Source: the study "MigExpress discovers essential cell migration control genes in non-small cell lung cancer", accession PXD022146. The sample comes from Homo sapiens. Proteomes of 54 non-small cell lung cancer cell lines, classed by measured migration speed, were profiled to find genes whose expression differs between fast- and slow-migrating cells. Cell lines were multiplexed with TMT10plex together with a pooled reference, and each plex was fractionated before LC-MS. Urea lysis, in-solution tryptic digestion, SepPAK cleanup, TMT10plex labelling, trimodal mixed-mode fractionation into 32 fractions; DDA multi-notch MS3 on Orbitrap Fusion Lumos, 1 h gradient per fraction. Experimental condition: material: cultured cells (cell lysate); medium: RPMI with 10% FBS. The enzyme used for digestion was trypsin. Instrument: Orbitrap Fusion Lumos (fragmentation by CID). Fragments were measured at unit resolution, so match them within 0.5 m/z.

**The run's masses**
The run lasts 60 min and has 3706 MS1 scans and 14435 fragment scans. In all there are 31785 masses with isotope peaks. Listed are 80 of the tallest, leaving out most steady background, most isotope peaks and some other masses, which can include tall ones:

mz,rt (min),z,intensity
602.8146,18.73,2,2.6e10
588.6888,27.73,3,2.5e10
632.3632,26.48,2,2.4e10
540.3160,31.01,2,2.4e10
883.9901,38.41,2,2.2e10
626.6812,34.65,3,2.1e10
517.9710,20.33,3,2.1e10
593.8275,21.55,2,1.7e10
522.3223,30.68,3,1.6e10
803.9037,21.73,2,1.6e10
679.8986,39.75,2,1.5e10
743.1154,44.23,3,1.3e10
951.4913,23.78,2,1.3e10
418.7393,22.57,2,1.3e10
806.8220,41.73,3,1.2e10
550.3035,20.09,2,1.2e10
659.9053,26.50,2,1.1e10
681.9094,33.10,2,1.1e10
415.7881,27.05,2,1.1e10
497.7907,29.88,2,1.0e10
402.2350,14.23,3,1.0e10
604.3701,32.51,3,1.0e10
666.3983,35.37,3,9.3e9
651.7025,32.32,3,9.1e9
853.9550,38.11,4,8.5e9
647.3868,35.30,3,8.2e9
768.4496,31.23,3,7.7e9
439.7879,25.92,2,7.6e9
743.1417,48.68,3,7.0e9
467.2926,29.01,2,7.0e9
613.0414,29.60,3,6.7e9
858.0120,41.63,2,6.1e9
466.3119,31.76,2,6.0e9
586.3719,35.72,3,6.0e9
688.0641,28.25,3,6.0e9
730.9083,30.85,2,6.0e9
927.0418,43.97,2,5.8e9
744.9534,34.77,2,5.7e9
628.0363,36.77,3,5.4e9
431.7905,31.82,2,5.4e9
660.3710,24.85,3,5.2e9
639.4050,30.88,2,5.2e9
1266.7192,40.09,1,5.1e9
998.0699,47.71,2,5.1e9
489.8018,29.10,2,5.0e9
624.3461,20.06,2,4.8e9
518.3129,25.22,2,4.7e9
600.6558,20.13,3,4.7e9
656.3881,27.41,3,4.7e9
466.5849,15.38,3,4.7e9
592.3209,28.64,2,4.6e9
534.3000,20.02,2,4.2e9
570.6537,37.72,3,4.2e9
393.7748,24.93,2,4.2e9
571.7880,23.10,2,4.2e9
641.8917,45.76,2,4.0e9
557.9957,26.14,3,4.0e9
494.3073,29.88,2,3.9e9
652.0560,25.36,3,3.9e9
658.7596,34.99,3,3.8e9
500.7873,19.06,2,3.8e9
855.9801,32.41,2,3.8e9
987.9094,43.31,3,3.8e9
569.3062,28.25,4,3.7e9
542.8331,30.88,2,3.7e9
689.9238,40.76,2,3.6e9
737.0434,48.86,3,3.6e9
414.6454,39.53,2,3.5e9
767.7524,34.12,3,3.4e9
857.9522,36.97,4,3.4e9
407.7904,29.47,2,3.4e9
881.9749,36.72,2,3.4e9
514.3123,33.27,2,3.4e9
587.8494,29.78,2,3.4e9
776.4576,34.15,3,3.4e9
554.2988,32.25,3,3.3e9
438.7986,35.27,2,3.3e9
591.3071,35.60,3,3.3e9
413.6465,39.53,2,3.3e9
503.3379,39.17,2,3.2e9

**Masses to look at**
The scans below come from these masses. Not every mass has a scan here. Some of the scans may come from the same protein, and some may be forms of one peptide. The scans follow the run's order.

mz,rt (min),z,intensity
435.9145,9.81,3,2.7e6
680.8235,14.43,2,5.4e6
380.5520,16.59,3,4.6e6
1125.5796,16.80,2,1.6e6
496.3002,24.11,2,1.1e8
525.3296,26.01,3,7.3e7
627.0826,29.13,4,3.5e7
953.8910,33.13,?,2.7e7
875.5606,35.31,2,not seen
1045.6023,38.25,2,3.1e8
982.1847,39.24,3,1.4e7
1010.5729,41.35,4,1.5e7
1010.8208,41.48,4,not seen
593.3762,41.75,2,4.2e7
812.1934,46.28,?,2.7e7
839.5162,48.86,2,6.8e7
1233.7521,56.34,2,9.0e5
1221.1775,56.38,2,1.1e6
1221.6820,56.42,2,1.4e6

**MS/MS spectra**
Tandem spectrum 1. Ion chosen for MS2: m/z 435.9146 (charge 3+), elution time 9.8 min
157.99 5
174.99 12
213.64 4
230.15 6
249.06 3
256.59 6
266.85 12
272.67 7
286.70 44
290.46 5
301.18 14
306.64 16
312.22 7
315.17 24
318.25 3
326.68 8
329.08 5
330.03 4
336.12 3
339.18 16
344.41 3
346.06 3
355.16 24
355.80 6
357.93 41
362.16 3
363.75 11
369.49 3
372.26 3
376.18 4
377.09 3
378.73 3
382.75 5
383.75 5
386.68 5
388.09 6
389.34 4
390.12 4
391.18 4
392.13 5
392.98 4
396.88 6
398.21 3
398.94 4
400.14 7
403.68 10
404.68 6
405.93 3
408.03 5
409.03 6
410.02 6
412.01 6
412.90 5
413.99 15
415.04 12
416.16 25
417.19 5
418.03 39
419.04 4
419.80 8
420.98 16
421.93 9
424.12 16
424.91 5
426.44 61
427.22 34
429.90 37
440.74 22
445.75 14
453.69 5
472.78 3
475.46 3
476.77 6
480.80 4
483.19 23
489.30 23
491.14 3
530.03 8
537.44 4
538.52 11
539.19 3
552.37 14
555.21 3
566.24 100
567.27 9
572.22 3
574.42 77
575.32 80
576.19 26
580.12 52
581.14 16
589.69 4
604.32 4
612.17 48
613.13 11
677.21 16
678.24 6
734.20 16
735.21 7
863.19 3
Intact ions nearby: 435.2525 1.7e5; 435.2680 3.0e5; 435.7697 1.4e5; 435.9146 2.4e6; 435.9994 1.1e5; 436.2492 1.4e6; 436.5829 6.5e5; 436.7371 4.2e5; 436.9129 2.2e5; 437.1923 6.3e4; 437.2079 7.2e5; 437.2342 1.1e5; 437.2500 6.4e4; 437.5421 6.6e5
Top candidate: [TMT6plex]-GERGPPGPPGR
Posterior probability: 0.99
Lower-ranked matches: none close
Source protein: Collagen alpha-2(I) chain (COL1A2, P08123)
Annotation: y1 at 174.99; b3 2+ at 286.70; b4 2+ at 315.17; y3 at 329.08; y7 2+ at 339.18; b5 2+ at 363.75; a2 at 388.09; b2 at 416.16; b2 isotope at 417.19; precursor-H2O 3+ at 429.90; b7 2+ at 440.74; y9 2+ at 445.75; y5 at 483.19; b8 2+ at 489.30; b10 2+ at 566.24; b3 at 572.22; y6 at 580.12; y6 isotope at 581.14; b4-NH3 at 612.17; b4-NH3 isotope at 613.13; y7 at 677.21; y7 isotope at 678.24; y8 at 734.20; y8 isotope at 735.21

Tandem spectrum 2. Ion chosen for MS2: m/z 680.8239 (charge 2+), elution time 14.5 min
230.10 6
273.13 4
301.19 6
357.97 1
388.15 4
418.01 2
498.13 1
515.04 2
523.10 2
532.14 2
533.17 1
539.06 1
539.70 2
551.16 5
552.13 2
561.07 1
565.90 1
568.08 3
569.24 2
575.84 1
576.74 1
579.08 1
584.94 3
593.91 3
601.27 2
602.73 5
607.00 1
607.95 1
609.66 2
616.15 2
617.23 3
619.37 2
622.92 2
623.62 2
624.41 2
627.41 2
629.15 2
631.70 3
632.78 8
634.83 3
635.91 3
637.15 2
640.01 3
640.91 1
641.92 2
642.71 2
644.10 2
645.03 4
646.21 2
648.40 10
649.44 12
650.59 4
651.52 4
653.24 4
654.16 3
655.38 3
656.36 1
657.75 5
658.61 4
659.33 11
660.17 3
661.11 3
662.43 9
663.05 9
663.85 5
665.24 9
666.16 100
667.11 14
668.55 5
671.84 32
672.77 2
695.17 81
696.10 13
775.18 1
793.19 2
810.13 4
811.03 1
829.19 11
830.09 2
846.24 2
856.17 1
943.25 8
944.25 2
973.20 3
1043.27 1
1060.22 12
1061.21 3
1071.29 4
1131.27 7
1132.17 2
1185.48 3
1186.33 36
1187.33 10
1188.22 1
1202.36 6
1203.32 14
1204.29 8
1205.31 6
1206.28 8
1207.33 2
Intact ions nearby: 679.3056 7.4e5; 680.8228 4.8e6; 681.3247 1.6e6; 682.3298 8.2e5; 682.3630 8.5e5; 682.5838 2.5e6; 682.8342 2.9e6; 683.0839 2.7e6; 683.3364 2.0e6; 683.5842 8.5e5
Top candidate: [TMT6plex]-ASYDYNQDR
Posterior probability: 0.99
Lower-ranked matches: none close
Source protein: Msx2-interacting protein (SPEN, Q96T58)
Annotation: a1 at 273.13; b1 at 301.19; b2 at 388.15; y3 at 418.01; y4-NH3 at 515.04; y4 at 532.14; b3 at 551.16; b3 isotope at 552.13; b4 at 666.16; b4 isotope at 667.11; precursor-H2O 2+ at 671.84; y5 at 695.17; y5 isotope at 696.10; y6 at 810.13; y6 isotope at 811.03; b5 at 829.19; b5 isotope at 830.09; b6 at 943.25; b6 isotope at 944.25; y7 at 973.20; y8 at 1060.22; y8 isotope at 1061.21; b7 at 1071.29; b8 at 1186.33; b8 isotope at 1187.33

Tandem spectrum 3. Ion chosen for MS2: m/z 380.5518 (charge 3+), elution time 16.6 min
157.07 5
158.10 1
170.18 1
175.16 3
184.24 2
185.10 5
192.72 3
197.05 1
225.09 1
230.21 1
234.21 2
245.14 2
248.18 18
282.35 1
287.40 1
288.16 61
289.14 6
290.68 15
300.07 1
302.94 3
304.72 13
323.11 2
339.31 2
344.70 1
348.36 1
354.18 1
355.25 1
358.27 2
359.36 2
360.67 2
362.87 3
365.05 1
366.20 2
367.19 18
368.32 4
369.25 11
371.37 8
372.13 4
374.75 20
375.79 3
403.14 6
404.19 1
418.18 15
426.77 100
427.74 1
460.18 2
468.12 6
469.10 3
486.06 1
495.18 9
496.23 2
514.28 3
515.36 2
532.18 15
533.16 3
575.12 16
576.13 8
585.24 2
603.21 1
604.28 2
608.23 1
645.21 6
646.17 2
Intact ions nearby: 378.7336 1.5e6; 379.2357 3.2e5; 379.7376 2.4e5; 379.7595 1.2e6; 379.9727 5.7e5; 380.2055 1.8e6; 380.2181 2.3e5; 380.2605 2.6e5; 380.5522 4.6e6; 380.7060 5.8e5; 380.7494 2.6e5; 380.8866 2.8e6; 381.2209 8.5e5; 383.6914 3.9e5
Top candidate: [TMT6plex]-HQLEDLR
Posterior probability: 0.99
Lower-ranked matches: none close
Source protein: RNA-binding protein 12B (RBM12B, Q8IXT5)
Annotation: y1-H2O at 157.07; y1 at 175.16; b2 2+ at 248.18; y2 at 288.16; b3 2+ at 304.72; b1 at 367.19; b1 isotope at 368.32; b4 2+ at 369.25; precursor-H2O 3+ at 374.75; y3 at 403.14; y3 isotope at 404.19; b5-NH3 2+ or b5-H2O 2+ at 418.18; b5 2+ at 426.77; b2 at 495.18; b2 isotope at 496.23; y4 at 532.18; y4 isotope at 533.16; y5 at 645.21; y5 isotope at 646.17

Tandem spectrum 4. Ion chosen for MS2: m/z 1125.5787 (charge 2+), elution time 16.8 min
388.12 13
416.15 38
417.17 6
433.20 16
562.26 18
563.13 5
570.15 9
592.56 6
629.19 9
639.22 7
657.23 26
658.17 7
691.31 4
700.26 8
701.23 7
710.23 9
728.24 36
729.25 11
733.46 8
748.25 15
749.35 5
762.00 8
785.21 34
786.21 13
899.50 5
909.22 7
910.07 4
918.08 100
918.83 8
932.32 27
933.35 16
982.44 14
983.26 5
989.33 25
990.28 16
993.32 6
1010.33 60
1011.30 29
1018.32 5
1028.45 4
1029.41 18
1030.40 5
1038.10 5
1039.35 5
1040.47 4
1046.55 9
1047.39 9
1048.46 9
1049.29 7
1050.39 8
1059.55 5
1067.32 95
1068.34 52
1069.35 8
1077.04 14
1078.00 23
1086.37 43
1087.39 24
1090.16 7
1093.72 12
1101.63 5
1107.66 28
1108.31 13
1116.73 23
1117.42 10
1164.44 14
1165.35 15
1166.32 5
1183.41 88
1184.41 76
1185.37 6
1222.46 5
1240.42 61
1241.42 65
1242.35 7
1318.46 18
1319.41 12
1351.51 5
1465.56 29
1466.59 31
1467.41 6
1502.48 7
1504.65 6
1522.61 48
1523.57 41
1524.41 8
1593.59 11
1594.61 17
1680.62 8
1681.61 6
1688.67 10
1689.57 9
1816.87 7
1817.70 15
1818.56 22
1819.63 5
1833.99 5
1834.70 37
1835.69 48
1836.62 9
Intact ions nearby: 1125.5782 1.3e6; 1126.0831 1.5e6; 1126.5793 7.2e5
Top candidate: [TMT6plex]-GEPGSAGPQGPPGPSGEEGK[TMT6plex]
Posterior probability: 0.99
Lower-ranked matches: none close
Source protein: Collagen alpha-2(I) chain (COL1A2, P08123)
Annotation: a2 at 388.12; b2 at 416.15; b2 isotope at 417.17; y2 at 433.20; y3 at 562.26; y3 isotope at 563.13; b4 at 570.15; a5 at 629.19; b5-H2O at 639.22; b5 at 657.23; b5 isotope at 658.17; y4 at 691.31; a6 at 700.26; b6-H2O at 710.23; b6 at 728.24; b6 isotope at 729.25; y13 2+ at 733.46; y5 at 748.25; y5 isotope at 749.35; b7 at 785.21; b7 isotope at 786.21; y18 2+ at 918.08; y7 at 932.32; y7 isotope at 933.35; y19 2+ or a9 at 982.44; y8 at 989.33; y8 isotope at 990.28; b9-NH3 at 993.32; b9 at 1010.33; b9 isotope at 1011.30; a10 at 1039.35; b10-NH3 at 1050.39; b10 at 1067.32; b10 isotope at 1068.34; y9 at 1086.37; y9 isotope at 1087.39; precursor-H2O 2+ at 1116.73; precursor-NH3 2+ at 1117.42; b11 at 1164.44; y10-H2O at 1165.35; y10 at 1183.41; y10 isotope at 1184.41; y11-H2O at 1222.46; y11 at 1240.42; b13 at 1318.46; b13 isotope at 1319.41; y12-NH3 at 1351.51; y13 at 1465.56; y13 isotope at 1466.59; b15 at 1502.48; y14-H2O at 1504.65; y14 at 1522.61; y14 isotope at 1523.57; y15 at 1593.59; y16 at 1680.62; y16 isotope at 1681.61; b17 at 1688.67; b17 isotope at 1689.57; y18-H2O at 1816.87; b18 at 1817.70; y18 at 1834.70; y18 isotope at 1835.69

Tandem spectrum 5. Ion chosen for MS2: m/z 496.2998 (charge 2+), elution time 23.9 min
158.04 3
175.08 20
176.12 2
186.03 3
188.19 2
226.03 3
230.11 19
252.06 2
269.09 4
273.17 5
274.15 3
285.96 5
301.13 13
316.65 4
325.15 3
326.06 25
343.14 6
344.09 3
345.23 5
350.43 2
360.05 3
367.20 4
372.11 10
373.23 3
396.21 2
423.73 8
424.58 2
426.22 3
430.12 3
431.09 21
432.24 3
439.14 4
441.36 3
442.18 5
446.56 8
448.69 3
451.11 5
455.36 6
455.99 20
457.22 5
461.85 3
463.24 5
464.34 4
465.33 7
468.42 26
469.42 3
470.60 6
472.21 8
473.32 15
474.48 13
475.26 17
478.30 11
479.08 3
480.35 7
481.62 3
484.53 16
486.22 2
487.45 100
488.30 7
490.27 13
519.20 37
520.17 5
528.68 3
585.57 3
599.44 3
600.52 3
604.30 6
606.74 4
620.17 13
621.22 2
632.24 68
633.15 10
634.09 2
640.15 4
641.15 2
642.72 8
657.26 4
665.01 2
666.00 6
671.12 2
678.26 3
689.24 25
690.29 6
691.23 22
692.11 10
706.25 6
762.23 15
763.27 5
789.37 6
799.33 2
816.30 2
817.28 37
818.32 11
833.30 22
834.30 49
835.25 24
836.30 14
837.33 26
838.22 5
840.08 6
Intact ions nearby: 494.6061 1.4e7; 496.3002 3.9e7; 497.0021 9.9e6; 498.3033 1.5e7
Top candidate: [TMT6plex]-AAFLGQR
Posterior probability: 0.99
Lower-ranked matches: none close
Source protein: Myotubularin-related protein 5 (SBF1, O95248)
Annotation: y1 at 175.08; a1 at 273.17; b1 at 301.13; y3 at 360.05; b2 at 372.11; b2 isotope at 373.23; precursor-H2O 2+ at 487.45; b3 at 519.20; b3 isotope at 520.17; y5 at 620.17; y5 isotope at 621.22; b4 at 632.24; b4 isotope at 633.15; b5 at 689.24; b5 isotope at 690.29; y6 at 691.23; y6 isotope at 692.11; b6-H2O at 799.33; b6 at 817.28; b6 isotope at 818.32

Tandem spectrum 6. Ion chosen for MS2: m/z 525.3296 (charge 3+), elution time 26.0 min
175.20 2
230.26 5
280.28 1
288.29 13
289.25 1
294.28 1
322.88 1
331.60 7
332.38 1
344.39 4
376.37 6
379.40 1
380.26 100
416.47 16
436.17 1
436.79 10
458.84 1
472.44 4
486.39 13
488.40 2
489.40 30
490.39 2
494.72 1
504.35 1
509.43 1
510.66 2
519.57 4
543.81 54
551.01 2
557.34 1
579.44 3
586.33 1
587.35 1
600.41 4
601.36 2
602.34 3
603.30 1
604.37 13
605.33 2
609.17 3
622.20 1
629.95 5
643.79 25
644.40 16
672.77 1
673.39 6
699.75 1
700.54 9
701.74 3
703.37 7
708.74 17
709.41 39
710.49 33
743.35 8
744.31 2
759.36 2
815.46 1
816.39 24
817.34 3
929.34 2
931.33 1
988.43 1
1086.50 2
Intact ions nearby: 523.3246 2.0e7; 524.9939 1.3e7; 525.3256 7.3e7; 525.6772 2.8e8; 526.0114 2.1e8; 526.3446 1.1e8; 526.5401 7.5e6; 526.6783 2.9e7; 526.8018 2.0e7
Top candidate: no peptide assigned

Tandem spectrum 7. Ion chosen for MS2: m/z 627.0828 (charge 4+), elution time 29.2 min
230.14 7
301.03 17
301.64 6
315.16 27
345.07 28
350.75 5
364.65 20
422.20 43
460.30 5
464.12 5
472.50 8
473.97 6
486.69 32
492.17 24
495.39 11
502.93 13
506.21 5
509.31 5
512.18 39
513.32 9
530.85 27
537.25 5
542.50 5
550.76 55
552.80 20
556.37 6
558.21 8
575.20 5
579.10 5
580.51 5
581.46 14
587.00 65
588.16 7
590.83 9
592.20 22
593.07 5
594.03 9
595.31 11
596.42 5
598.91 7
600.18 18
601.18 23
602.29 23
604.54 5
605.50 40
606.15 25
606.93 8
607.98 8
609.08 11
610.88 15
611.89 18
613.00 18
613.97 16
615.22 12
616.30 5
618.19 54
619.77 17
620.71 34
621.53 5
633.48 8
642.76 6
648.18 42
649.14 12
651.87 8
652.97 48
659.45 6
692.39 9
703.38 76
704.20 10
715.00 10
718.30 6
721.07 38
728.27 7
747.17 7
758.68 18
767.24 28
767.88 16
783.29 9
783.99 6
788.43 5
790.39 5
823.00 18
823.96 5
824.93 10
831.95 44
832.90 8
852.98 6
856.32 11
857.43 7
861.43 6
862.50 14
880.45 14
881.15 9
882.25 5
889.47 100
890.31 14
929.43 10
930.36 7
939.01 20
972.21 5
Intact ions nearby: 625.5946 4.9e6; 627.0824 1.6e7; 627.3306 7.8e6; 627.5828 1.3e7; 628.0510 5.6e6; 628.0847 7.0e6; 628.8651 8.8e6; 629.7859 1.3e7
Top candidate: [TMT6plex]-DFHVDEQTTVK[TMT6plex]VPMMNR
Posterior probability: 0.99
Lower-ranked matches: none close
Source protein: Alpha-1-antiproteinase (SERPINA1, P34955, Bos taurus), a common contaminant
Annotation: b3 2+ at 315.16; b1 at 345.07; b4 2+ at 364.65; b5 2+ at 422.20; a2 at 464.12; b6 2+ at 486.69; b2 at 492.17; y11 3+ at 512.18; b7 2+ at 550.76; y7 2+ at 552.80; b11 3+ at 587.00; b8 2+ or a3 at 601.18; y5 at 648.18; y5 isotope at 649.14; b9 2+ at 651.87; y9 2+ at 652.97; y10 2+ at 703.38; y16 3+ at 721.07; b4 at 728.27; y6 at 747.17; y11 2+ at 767.24; y12 2+ at 831.95; y13 2+ at 889.47; b12 2+ at 929.43; y14 2+ at 939.01

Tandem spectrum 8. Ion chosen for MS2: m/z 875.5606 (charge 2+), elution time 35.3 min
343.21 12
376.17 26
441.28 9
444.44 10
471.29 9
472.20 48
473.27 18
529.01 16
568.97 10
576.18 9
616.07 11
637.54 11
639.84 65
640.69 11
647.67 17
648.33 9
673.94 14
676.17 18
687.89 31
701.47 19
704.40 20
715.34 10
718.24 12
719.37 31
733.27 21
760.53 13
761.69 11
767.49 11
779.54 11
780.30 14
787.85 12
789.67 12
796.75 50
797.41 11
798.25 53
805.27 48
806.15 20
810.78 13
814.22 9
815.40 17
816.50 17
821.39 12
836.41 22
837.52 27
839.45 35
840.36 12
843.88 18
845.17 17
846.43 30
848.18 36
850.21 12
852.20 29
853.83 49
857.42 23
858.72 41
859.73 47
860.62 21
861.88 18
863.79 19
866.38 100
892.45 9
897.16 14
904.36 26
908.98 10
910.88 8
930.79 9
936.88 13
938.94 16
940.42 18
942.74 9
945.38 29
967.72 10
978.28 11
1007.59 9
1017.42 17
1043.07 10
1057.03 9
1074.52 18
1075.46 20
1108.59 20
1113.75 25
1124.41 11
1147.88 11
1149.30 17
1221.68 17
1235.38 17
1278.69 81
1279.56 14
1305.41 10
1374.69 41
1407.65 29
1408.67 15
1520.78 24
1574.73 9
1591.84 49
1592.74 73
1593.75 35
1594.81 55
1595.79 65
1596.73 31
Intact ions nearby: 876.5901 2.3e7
Top candidate: [TMT6plex]-IEGFEVLK[TMT6plex]K[TMT6plex]
Posterior probability: 0.99
Lower-ranked matches: none close
Source protein: Protein phosphatase 1 regulatory subunit 7 (PPP1R7, Q15435)
Annotation: b1 at 343.21; y1 at 376.17; b2 at 472.20; b2 isotope at 473.27; y7 2+ at 639.84; b4 at 676.17; b8 2+ at 687.89; y8 2+ at 704.40; y2-H2O at 715.34; y2 at 733.27; b5 at 805.27; b5 isotope at 806.15; y3 at 846.43; precursor-H2O 2+ at 866.38; b6 at 904.36; b7 at 1017.42; y5 at 1074.52; y6 at 1221.68; y7 at 1278.69; y7 isotope at 1279.56; b8 at 1374.69; y8 at 1407.65; y8 isotope at 1408.67

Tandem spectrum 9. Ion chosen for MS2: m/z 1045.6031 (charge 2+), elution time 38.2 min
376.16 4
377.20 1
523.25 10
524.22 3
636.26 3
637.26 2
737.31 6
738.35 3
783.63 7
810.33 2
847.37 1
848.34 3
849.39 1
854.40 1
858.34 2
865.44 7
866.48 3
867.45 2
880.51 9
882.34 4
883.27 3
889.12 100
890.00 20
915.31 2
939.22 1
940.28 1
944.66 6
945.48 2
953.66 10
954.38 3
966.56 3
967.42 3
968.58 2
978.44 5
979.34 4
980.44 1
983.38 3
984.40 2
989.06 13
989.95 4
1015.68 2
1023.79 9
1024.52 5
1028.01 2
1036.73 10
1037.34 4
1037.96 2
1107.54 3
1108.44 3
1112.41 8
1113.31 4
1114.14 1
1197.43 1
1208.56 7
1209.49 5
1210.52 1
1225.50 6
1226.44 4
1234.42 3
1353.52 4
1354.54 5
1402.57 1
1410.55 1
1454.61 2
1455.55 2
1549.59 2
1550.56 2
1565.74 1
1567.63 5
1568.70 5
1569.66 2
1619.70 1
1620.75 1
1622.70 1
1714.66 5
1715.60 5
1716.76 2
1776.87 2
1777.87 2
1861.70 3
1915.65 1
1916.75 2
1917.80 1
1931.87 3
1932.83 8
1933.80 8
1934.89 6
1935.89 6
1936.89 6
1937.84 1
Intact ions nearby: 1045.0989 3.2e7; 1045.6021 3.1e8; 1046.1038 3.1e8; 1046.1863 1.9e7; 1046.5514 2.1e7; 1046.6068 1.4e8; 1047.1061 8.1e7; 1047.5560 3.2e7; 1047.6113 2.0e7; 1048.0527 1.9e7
Top candidate: [Acetyl]-AAEPNK[TMT6plex]TEIQTLFK[TMT6plex]
Posterior probability: 0.99
Lower-ranked matches: none close
Source protein: ADP-ribosylation factor GTPase-activating protein 2 (ARFGAP2, Q8N6H7)
Annotation: y1 at 376.16; y1 isotope at 377.20; y2 at 523.25; y2 isotope at 524.22; y3 at 636.26; y4 at 737.31; y4 isotope at 738.35; y5-NH3 at 848.34; y5-NH3 isotope at 849.39; y5 at 865.44; y5 isotope at 866.48; y11-NH3 2+ or y11-H2O 2+ at 880.51; b6 at 882.34; y11 2+ at 889.12; y12 2+ at 953.66; y6 at 978.44; b7 at 983.38; b7 isotope at 984.40; y13 2+ at 989.06; precursor-H2O 2+ at 1036.73; y7 at 1107.54; b8 at 1112.41; b8 isotope at 1113.31; b9 at 1225.50; b9 isotope at 1226.44; b10 at 1353.52; b11 at 1454.61; b12 at 1567.63; b12 isotope at 1568.70; b13 at 1714.66; b13 isotope at 1715.60

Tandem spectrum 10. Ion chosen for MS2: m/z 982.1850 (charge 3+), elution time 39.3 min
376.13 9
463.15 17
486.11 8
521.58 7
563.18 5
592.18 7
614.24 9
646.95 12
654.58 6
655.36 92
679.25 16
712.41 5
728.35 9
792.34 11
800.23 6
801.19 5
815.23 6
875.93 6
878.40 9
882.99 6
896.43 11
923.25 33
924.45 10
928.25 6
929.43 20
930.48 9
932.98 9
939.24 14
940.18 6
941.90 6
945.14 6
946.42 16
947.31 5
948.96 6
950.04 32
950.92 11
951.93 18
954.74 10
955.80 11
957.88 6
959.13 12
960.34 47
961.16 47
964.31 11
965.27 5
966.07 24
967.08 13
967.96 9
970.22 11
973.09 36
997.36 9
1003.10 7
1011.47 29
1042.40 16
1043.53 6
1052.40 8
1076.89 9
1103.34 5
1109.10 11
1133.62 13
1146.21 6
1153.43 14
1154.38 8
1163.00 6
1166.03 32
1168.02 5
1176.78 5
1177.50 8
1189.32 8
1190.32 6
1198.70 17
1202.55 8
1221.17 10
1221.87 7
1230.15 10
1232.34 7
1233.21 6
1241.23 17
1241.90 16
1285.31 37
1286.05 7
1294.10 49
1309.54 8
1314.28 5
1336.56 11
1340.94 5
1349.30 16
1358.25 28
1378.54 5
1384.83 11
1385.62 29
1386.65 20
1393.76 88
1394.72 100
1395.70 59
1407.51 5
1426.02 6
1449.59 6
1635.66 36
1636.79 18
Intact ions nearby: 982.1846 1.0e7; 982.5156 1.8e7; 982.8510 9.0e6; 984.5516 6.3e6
Top candidate: [TMT6plex]-QQQNSNIFFLADRTEMLSESK[TMT6plex]
Posterior probability: 0.99
Lower-ranked matches: none close
Source protein: ASNSD1 upstream open reading frame protein (ASDURF, L0R819)
Annotation: y1 at 376.13; y2 at 463.15; b2 at 486.11; y3 at 592.18; b3 at 614.24; y9 2+ at 655.36; y4 at 679.25; b4 at 728.35; y5 at 792.34; b5 at 815.23; y13 2+ at 878.40; b13 2+ at 896.43; y6 at 923.25; y6 isotope at 924.45; b6 at 929.43; b6 isotope at 930.48; y14 2+ at 951.93; b15 2+ at 1011.47; b7 at 1042.40; b7 isotope at 1043.53; y7 at 1052.40; b16 2+ at 1076.89; y17 2+ at 1109.10; b17 2+ at 1133.62; y8 at 1153.43; y8 isotope at 1154.38; y18 2+ at 1166.03; b18-H2O 2+ at 1168.02; y19-H2O 2+ at 1221.17; y19 2+ at 1230.15; b19 2+ at 1241.90; b20 2+ at 1285.31; y20 2+ at 1294.10; y9 at 1309.54; b9 at 1336.56; b10 at 1449.59; b12 at 1635.66; b12 isotope at 1636.79

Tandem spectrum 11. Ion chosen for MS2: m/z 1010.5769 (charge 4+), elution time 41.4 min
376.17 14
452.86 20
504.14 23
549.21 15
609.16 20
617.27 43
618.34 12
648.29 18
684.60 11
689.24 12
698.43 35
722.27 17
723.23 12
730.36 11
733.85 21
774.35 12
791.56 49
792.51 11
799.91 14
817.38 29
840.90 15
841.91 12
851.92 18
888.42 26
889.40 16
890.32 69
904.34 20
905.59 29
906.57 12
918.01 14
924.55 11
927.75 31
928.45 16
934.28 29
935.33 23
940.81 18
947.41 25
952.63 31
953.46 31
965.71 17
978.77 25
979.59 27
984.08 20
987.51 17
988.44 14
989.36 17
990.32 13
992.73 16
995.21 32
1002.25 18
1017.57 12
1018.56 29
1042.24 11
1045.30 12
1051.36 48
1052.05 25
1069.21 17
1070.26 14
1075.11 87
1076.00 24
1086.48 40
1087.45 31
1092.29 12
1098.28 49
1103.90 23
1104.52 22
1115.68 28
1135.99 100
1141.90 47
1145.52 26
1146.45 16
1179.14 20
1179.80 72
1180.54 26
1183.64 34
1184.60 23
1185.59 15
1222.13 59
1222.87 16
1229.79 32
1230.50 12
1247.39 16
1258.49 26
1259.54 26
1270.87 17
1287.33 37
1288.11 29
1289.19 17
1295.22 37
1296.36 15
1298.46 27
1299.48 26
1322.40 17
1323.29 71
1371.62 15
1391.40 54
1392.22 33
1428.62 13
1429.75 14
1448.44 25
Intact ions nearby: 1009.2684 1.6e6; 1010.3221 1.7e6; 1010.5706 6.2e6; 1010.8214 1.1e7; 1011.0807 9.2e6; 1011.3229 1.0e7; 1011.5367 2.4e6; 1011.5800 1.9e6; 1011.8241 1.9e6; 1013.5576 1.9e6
Top candidate: [TMT6plex]-GYVVGQALQLHADVENQSGK[TMT6plex]DTSPVVASLLQK[TMT6plex]
Posterior probability: 0.90
Lower-ranked matches: none close
Source protein: Arrestin domain-containing protein 1 (ARRDC1, Q8N5I2)
Annotation: y1 at 376.17; y2 at 504.14; b3 at 549.21; y3 at 617.27; y3 isotope at 618.34; b4 at 648.29; b11 2+ at 698.43; y4 at 730.36; b12 2+ at 733.85; b13 2+ at 791.56; y5 at 817.38; b14 2+ at 840.90; y6 at 888.42; y6 isotope at 889.40; b21 3+ at 890.32; b7 at 904.34; b15 2+ at 905.59; y22 3+ at 927.75; y7 at 987.51; b8 or b17-H2O 2+ at 1017.57; b26 3+ at 1051.36; b27 3+ at 1075.11; y8 at 1086.48; y8 isotope at 1087.45; b19 2+ at 1098.28; y17 2+ at 1115.68; b29 3+ at 1141.90; b9 at 1145.52; b9 isotope at 1146.45; y9 at 1183.64; y9 isotope at 1184.60; b31 3+ at 1222.13; y19 2+ at 1229.79; b10 at 1258.49; y10 at 1270.87; y20 2+ at 1287.33; y11 at 1371.62; y22 2+ at 1391.40; b23 2+ at 1428.62

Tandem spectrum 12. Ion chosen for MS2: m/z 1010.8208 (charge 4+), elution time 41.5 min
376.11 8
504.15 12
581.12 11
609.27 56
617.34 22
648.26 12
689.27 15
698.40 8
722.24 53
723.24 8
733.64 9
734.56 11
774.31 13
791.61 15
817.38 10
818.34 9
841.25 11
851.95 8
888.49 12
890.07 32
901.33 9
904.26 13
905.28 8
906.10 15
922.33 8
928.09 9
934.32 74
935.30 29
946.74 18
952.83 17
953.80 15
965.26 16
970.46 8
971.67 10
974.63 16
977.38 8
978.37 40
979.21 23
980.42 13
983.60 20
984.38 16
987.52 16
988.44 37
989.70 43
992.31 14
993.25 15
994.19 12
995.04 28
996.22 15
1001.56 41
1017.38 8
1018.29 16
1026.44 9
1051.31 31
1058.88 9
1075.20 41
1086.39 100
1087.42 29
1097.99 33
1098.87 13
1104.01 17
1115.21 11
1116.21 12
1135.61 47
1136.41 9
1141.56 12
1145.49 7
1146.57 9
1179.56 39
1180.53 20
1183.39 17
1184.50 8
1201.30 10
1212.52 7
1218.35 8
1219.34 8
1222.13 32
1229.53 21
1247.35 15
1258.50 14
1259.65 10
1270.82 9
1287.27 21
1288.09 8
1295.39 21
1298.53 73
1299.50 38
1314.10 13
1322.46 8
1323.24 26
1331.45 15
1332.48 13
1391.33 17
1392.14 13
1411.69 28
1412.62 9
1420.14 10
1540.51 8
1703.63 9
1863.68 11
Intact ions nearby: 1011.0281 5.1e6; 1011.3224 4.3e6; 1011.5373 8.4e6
Top candidate: [TMT6plex]-GYVVGQALQLHADVENQSGK[TMT6plex]DTSPVVASLLQK[TMT6plex] isolated at M+1
Posterior probability: 0.95
Lower-ranked matches: none close
Source protein: Arrestin domain-containing protein 1 (ARRDC1, Q8N5I2)
Annotation: y1 at 376.11; y2 at 504.15; y3 at 617.34; b4 at 648.26; b11 2+ at 698.40; b13 2+ at 791.61; y5 at 817.38; b14 2+ at 841.25; b20 3+ at 851.95; y6 at 888.49; y22 3+ at 928.09; y7 at 987.52; b17 2+ at 1026.44; b26 3+ at 1051.31; y16 2+ at 1058.88; b27 3+ at 1075.20; y8 at 1086.39; y8 isotope at 1087.42; b9 at 1145.49; b30 3+ at 1179.56; b31 3+ at 1222.13; y10 at 1270.82; y20 2+ at 1287.27; y22 2+ at 1391.33

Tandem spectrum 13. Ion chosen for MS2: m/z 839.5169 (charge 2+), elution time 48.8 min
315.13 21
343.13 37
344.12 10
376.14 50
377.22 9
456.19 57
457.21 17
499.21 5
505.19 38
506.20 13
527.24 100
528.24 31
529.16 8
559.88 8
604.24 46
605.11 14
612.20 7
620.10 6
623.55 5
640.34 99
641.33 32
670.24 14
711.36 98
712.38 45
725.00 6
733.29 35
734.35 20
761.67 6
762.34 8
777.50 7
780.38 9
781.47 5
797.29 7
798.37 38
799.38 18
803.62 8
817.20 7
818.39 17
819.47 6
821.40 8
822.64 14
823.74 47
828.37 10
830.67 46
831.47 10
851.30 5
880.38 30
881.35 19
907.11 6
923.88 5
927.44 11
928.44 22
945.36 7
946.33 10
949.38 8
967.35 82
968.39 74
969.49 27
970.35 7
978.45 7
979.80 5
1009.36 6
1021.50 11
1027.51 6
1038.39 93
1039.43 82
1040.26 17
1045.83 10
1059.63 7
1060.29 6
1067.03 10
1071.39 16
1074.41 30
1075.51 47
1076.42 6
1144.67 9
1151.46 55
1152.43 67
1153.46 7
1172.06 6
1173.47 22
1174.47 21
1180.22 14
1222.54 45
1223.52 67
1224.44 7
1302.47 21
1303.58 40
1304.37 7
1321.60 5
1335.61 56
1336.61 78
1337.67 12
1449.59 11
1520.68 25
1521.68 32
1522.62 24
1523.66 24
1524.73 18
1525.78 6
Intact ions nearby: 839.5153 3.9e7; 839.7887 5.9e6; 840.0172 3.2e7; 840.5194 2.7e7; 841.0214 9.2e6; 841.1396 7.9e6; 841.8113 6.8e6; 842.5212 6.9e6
Top candidate: [TMT6plex]-ILALASFEVEK[TMT6plex]
Posterior probability: 0.99
Lower-ranked matches: none close
Source protein: Protein LZIC (LZIC, Q8WZA0)
Annotation: a1 at 315.13; b1 at 343.13; y1 at 376.14; y1 isotope at 377.22; b2 at 456.19; b2 isotope at 457.21; a3 at 499.21; y2 at 505.19; y2 isotope at 506.20; b3 at 527.24; b3 isotope at 528.24; y3 at 604.24; y3 isotope at 605.11; b4 at 640.34; b4 isotope at 641.33; b5 at 711.36; b5 isotope at 712.38; y4 at 733.29; y4 isotope at 734.35; b6-H2O at 780.38; b6-H2O isotope at 781.47; b6 at 798.37; b6 isotope at 799.38; precursor-H2O 2+ at 830.67; y5 at 880.38; y5 isotope at 881.35; b7-H2O at 927.44; b7 at 945.36; y6-H2O at 949.38; y6 at 967.35; y7-NH3 at 1021.50; y7 at 1038.39; b8 at 1074.41; y8 at 1151.46; b9 at 1173.47; y9 at 1222.54; b10 at 1302.47; y10 at 1335.61

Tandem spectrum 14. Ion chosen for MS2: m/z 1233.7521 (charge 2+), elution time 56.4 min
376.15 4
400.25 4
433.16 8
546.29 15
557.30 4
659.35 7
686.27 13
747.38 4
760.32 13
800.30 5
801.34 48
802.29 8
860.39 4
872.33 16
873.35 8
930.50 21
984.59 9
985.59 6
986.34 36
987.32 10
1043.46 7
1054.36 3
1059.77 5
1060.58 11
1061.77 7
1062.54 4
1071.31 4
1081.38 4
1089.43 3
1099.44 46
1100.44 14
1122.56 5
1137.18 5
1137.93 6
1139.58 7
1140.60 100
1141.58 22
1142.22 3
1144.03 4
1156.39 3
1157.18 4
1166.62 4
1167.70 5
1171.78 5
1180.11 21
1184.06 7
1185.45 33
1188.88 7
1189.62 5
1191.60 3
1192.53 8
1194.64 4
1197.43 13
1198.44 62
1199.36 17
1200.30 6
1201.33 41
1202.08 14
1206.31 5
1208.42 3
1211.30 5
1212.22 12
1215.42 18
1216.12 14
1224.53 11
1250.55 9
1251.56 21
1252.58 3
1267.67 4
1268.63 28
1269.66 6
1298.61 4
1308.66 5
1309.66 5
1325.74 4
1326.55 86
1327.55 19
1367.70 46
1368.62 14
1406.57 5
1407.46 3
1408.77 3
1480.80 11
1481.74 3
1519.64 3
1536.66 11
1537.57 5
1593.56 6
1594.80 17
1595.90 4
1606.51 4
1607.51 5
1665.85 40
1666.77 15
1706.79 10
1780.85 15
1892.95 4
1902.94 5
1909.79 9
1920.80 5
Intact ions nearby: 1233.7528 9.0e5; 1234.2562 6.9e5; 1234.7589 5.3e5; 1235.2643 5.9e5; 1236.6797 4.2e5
Top candidate: [TMT6plex]-LTLEDANIVQPLGLTILGK[TMT6plex]
Posterior probability: 0.99
Lower-ranked matches: none close
Source protein: Low-density lipoprotein receptor-related protein 5 (LRP5, O75197)
Annotation: y1 at 376.15; y2 at 433.16; y3 at 546.29; b3 at 557.30; y4 at 659.35; b4 at 686.27; y5 at 760.32; b5 at 801.34; b5 isotope at 802.29; b6 at 872.33; y7 at 930.50; b7 at 986.34; b7 isotope at 987.32; y8 at 1043.46; b8-H2O at 1081.38; b8 at 1099.44; b8 isotope at 1100.44; y9-H2O at 1122.56; y9 at 1140.60; y9 isotope at 1141.58; b9 at 1198.44; b9 isotope at 1199.36; precursor-H2O 2+ at 1224.53; y10-H2O at 1250.55; y10-NH3 at 1251.56; y10-NH3 isotope at 1252.58; y10 at 1268.63; y10 isotope at 1269.66; a10 at 1298.61; b10-H2O at 1308.66; b10 at 1326.55; b10 isotope at 1327.55; y11 at 1367.70; y11 isotope at 1368.62; b11-NH3 at 1406.57; b11-NH3 isotope at 1407.46; y12 at 1480.80; y12 isotope at 1481.74; b12-NH3 at 1519.64; b12 at 1536.66; b12 isotope at 1537.57; y13 at 1594.80; y13 isotope at 1595.90; y14 at 1665.85; y14 isotope at 1666.77; b14 at 1706.79; y15 at 1780.85; b16-H2O at 1902.94; b16 at 1920.80

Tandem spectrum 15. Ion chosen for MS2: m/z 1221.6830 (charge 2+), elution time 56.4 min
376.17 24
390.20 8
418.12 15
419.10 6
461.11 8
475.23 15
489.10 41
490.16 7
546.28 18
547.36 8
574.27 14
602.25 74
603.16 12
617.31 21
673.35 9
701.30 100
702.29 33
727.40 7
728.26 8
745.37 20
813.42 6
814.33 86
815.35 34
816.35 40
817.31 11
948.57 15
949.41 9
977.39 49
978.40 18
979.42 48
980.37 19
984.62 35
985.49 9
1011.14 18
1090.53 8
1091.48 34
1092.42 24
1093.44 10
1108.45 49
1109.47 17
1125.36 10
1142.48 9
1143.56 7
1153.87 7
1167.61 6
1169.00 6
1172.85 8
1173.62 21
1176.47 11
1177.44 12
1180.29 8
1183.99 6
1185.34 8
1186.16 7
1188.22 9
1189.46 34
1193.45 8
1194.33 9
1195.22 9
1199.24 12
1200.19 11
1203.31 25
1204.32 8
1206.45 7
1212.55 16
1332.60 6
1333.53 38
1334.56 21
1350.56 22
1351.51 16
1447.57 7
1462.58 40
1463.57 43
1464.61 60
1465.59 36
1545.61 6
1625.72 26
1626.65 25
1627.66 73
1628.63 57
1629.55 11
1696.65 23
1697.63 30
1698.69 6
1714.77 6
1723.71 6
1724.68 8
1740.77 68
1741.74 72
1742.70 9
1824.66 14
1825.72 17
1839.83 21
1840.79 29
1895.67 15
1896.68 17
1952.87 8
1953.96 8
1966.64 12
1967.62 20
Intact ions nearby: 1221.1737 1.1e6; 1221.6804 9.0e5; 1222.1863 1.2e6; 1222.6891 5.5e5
Top candidate: [TMT6plex]-GMALVLYNEIEYAQAAVK[TMT6plex] isolated at M+1
Posterior probability: 0.90
Lower-ranked matches: [TMT6plex]-GMALVLYN[Deamidated]EIEYAQAAVK[TMT6plex], probability 0.05
Source protein: Msx2-interacting protein (SPEN, Q96T58)
Annotation (top candidate): y1 at 376.17; a2 at 390.20; b2 at 418.12; b2 isotope at 419.10; a3 at 461.11; y2 at 475.23; b3 at 489.10; b3 isotope at 490.16; y3 at 546.28; y3 isotope at 547.36; a4 at 574.27; b4 at 602.25; b4 isotope at 603.16; y4 at 617.31; a5 at 673.35; b5 at 701.30; b5 isotope at 702.29; y5-H2O at 727.40; y5-NH3 at 728.26; y5 at 745.37; b6 at 814.33; b6 isotope at 815.35; y6 at 816.35; y6 isotope at 817.31; b7 at 977.39; b7 isotope at 978.40; y7 at 979.42; y7 isotope at 980.37; y8-H2O at 1090.53; b8 at 1091.48; b8 isotope at 1092.42; y8 at 1108.45; y8 isotope at 1109.47; y10-H2O at 1332.60; b10 at 1333.53; b10 isotope at 1334.56; y10 at 1350.56; y10 isotope at 1351.51; y11-NH3 at 1447.57; b11 at 1462.58; b11 isotope at 1463.57; y11 at 1464.61; y11 isotope at 1465.59; b12 at 1625.72; b12 isotope at 1626.65; y12 at 1627.66; y12 isotope at 1628.63; b13 at 1696.65; y13-NH3 at 1723.71; y13-NH3 isotope at 1724.68; y13 at 1740.77; y13 isotope at 1741.74; b14 at 1824.66; b14 isotope at 1825.72; y14 at 1839.83; y14 isotope at 1840.79; b15 at 1895.67; b15 isotope at 1896.68; y15 at 1952.87; y15 isotope at 1953.96

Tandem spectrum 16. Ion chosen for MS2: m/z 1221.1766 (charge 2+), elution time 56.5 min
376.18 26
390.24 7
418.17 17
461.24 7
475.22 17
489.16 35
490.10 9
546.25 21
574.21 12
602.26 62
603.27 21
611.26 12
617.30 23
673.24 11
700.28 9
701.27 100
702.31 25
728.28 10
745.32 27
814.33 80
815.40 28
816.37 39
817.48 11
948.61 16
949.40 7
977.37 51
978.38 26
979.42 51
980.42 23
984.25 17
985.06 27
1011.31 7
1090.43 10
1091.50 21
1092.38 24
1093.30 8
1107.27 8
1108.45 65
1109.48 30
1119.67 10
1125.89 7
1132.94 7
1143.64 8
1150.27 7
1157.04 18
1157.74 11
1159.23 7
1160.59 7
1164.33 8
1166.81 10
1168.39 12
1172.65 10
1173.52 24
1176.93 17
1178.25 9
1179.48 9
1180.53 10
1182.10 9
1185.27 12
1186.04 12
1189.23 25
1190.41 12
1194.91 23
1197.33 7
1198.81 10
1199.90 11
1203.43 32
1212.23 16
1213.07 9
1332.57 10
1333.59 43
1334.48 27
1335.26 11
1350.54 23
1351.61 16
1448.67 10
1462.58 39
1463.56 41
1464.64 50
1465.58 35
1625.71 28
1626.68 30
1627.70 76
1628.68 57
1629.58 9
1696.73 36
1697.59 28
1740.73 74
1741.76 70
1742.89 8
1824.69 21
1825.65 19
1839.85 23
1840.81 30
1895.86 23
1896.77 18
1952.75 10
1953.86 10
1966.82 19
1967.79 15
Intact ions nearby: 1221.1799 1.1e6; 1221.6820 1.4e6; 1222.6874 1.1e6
Top candidate: [TMT6plex]-GMALVLYNEIEYAQAAVK[TMT6plex]
Posterior probability: 0.90
Lower-ranked matches: none close
Source protein: Msx2-interacting protein (SPEN, Q96T58)
Annotation: y1 at 376.18; a2 at 390.24; b2 at 418.17; a3 at 461.24; y2 at 475.22; b3 at 489.16; b3 isotope at 490.10; y3 at 546.25; a4 at 574.21; b4 at 602.26; b4 isotope at 603.27; y9 2+ at 611.26; y4 at 617.30; a5 at 673.24; b5 at 701.27; b5 isotope at 702.31; y5-NH3 at 728.28; y5 at 745.32; b6 at 814.33; b6 isotope at 815.40; y6 at 816.37; y6 isotope at 817.48; b7 at 977.37; b7 isotope at 978.38; y7 at 979.42; y7 isotope at 980.42; y8-H2O at 1090.43; b8 at 1091.50; y8 at 1108.45; y8 isotope at 1109.48; precursor-H2O 2+ at 1212.23; y10-H2O at 1332.57; b10 at 1333.59; b10 isotope at 1334.48; y10 at 1350.54; y10 isotope at 1351.61; b11 at 1462.58; b11 isotope at 1463.56; y11 at 1464.64; y11 isotope at 1465.58; b12 at 1625.71; b12 isotope at 1626.68; y12 at 1627.70; y12 isotope at 1628.68; b13 at 1696.73; b13 isotope at 1697.59; y13 at 1740.73; y13 isotope at 1741.76; b14 at 1824.69; b14 isotope at 1825.65; y14 at 1839.85; y14 isotope at 1840.81; b15 at 1895.86; b15 isotope at 1896.77; b16 at 1966.82; b16 isotope at 1967.79

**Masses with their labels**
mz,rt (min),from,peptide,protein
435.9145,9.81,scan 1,[TMT6plex]-GERGPPGPPGR,COL1A2
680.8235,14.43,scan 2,[TMT6plex]-ASYDYNQDR,SPEN
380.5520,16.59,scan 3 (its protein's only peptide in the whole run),[TMT6plex]-HQLEDLR,RBM12B (rests on one peptide)
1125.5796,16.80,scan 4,[TMT6plex]-GEPGSAGPQGPPGPSGEEGK[TMT6plex],COL1A2
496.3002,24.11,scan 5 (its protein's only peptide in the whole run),[TMT6plex]-AAFLGQR,SBF1 (rests on one peptide)
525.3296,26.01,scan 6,not assigned,-
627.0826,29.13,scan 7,[TMT6plex]-DFHVDEQTTVK[TMT6plex]VPMMNR,"SERPINA1 of Bos taurus, a contaminant"
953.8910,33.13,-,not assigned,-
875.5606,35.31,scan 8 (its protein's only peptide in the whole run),[TMT6plex]-IEGFEVLK[TMT6plex]K[TMT6plex],PPP1R7 (rests on one peptide)
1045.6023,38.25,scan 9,[Acetyl]-AAEPNK[TMT6plex]TEIQTLFK[TMT6plex],ARFGAP2
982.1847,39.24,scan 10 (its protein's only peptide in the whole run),[TMT6plex]-QQQNSNIFFLADRTEMLSESK[TMT6plex],ASDURF (rests on one peptide)
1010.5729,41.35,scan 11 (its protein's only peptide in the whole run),[TMT6plex]-GYVVGQALQLHADVENQSGK[TMT6plex]DTSPVVASLLQK[TMT6plex],ARRDC1 (rests on one peptide)
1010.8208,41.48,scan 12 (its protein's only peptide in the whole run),[TMT6plex]-GYVVGQALQLHADVENQSGK[TMT6plex]DTSPVVASLLQK[TMT6plex] isolated at M+1,ARRDC1 (rests on one peptide)
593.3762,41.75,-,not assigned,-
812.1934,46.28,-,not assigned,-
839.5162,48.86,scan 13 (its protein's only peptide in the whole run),[TMT6plex]-ILALASFEVEK[TMT6plex],LZIC (rests on one peptide)
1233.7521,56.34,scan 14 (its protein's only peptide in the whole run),[TMT6plex]-LTLEDANIVQPLGLTILGK[TMT6plex],LRP5 (rests on one peptide)
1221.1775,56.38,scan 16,[TMT6plex]-GMALVLYNEIEYAQAAVK[TMT6plex],SPEN
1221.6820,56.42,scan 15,[TMT6plex]-GMALVLYNEIEYAQAAVK[TMT6plex] isolated at M+1,SPEN

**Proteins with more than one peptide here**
- Scans 1 and 4: 2 peptides of Collagen alpha-2(I) chain (COL1A2, P08123). These scans cover residues 42-52 and 361-380 of its 1366 residues.
- Scans 2, 15 and 16: 2 peptides of Msx2-interacting protein (SPEN, Q96T58). These scans cover residues 553-570 and 622-630 of its 3664 residues.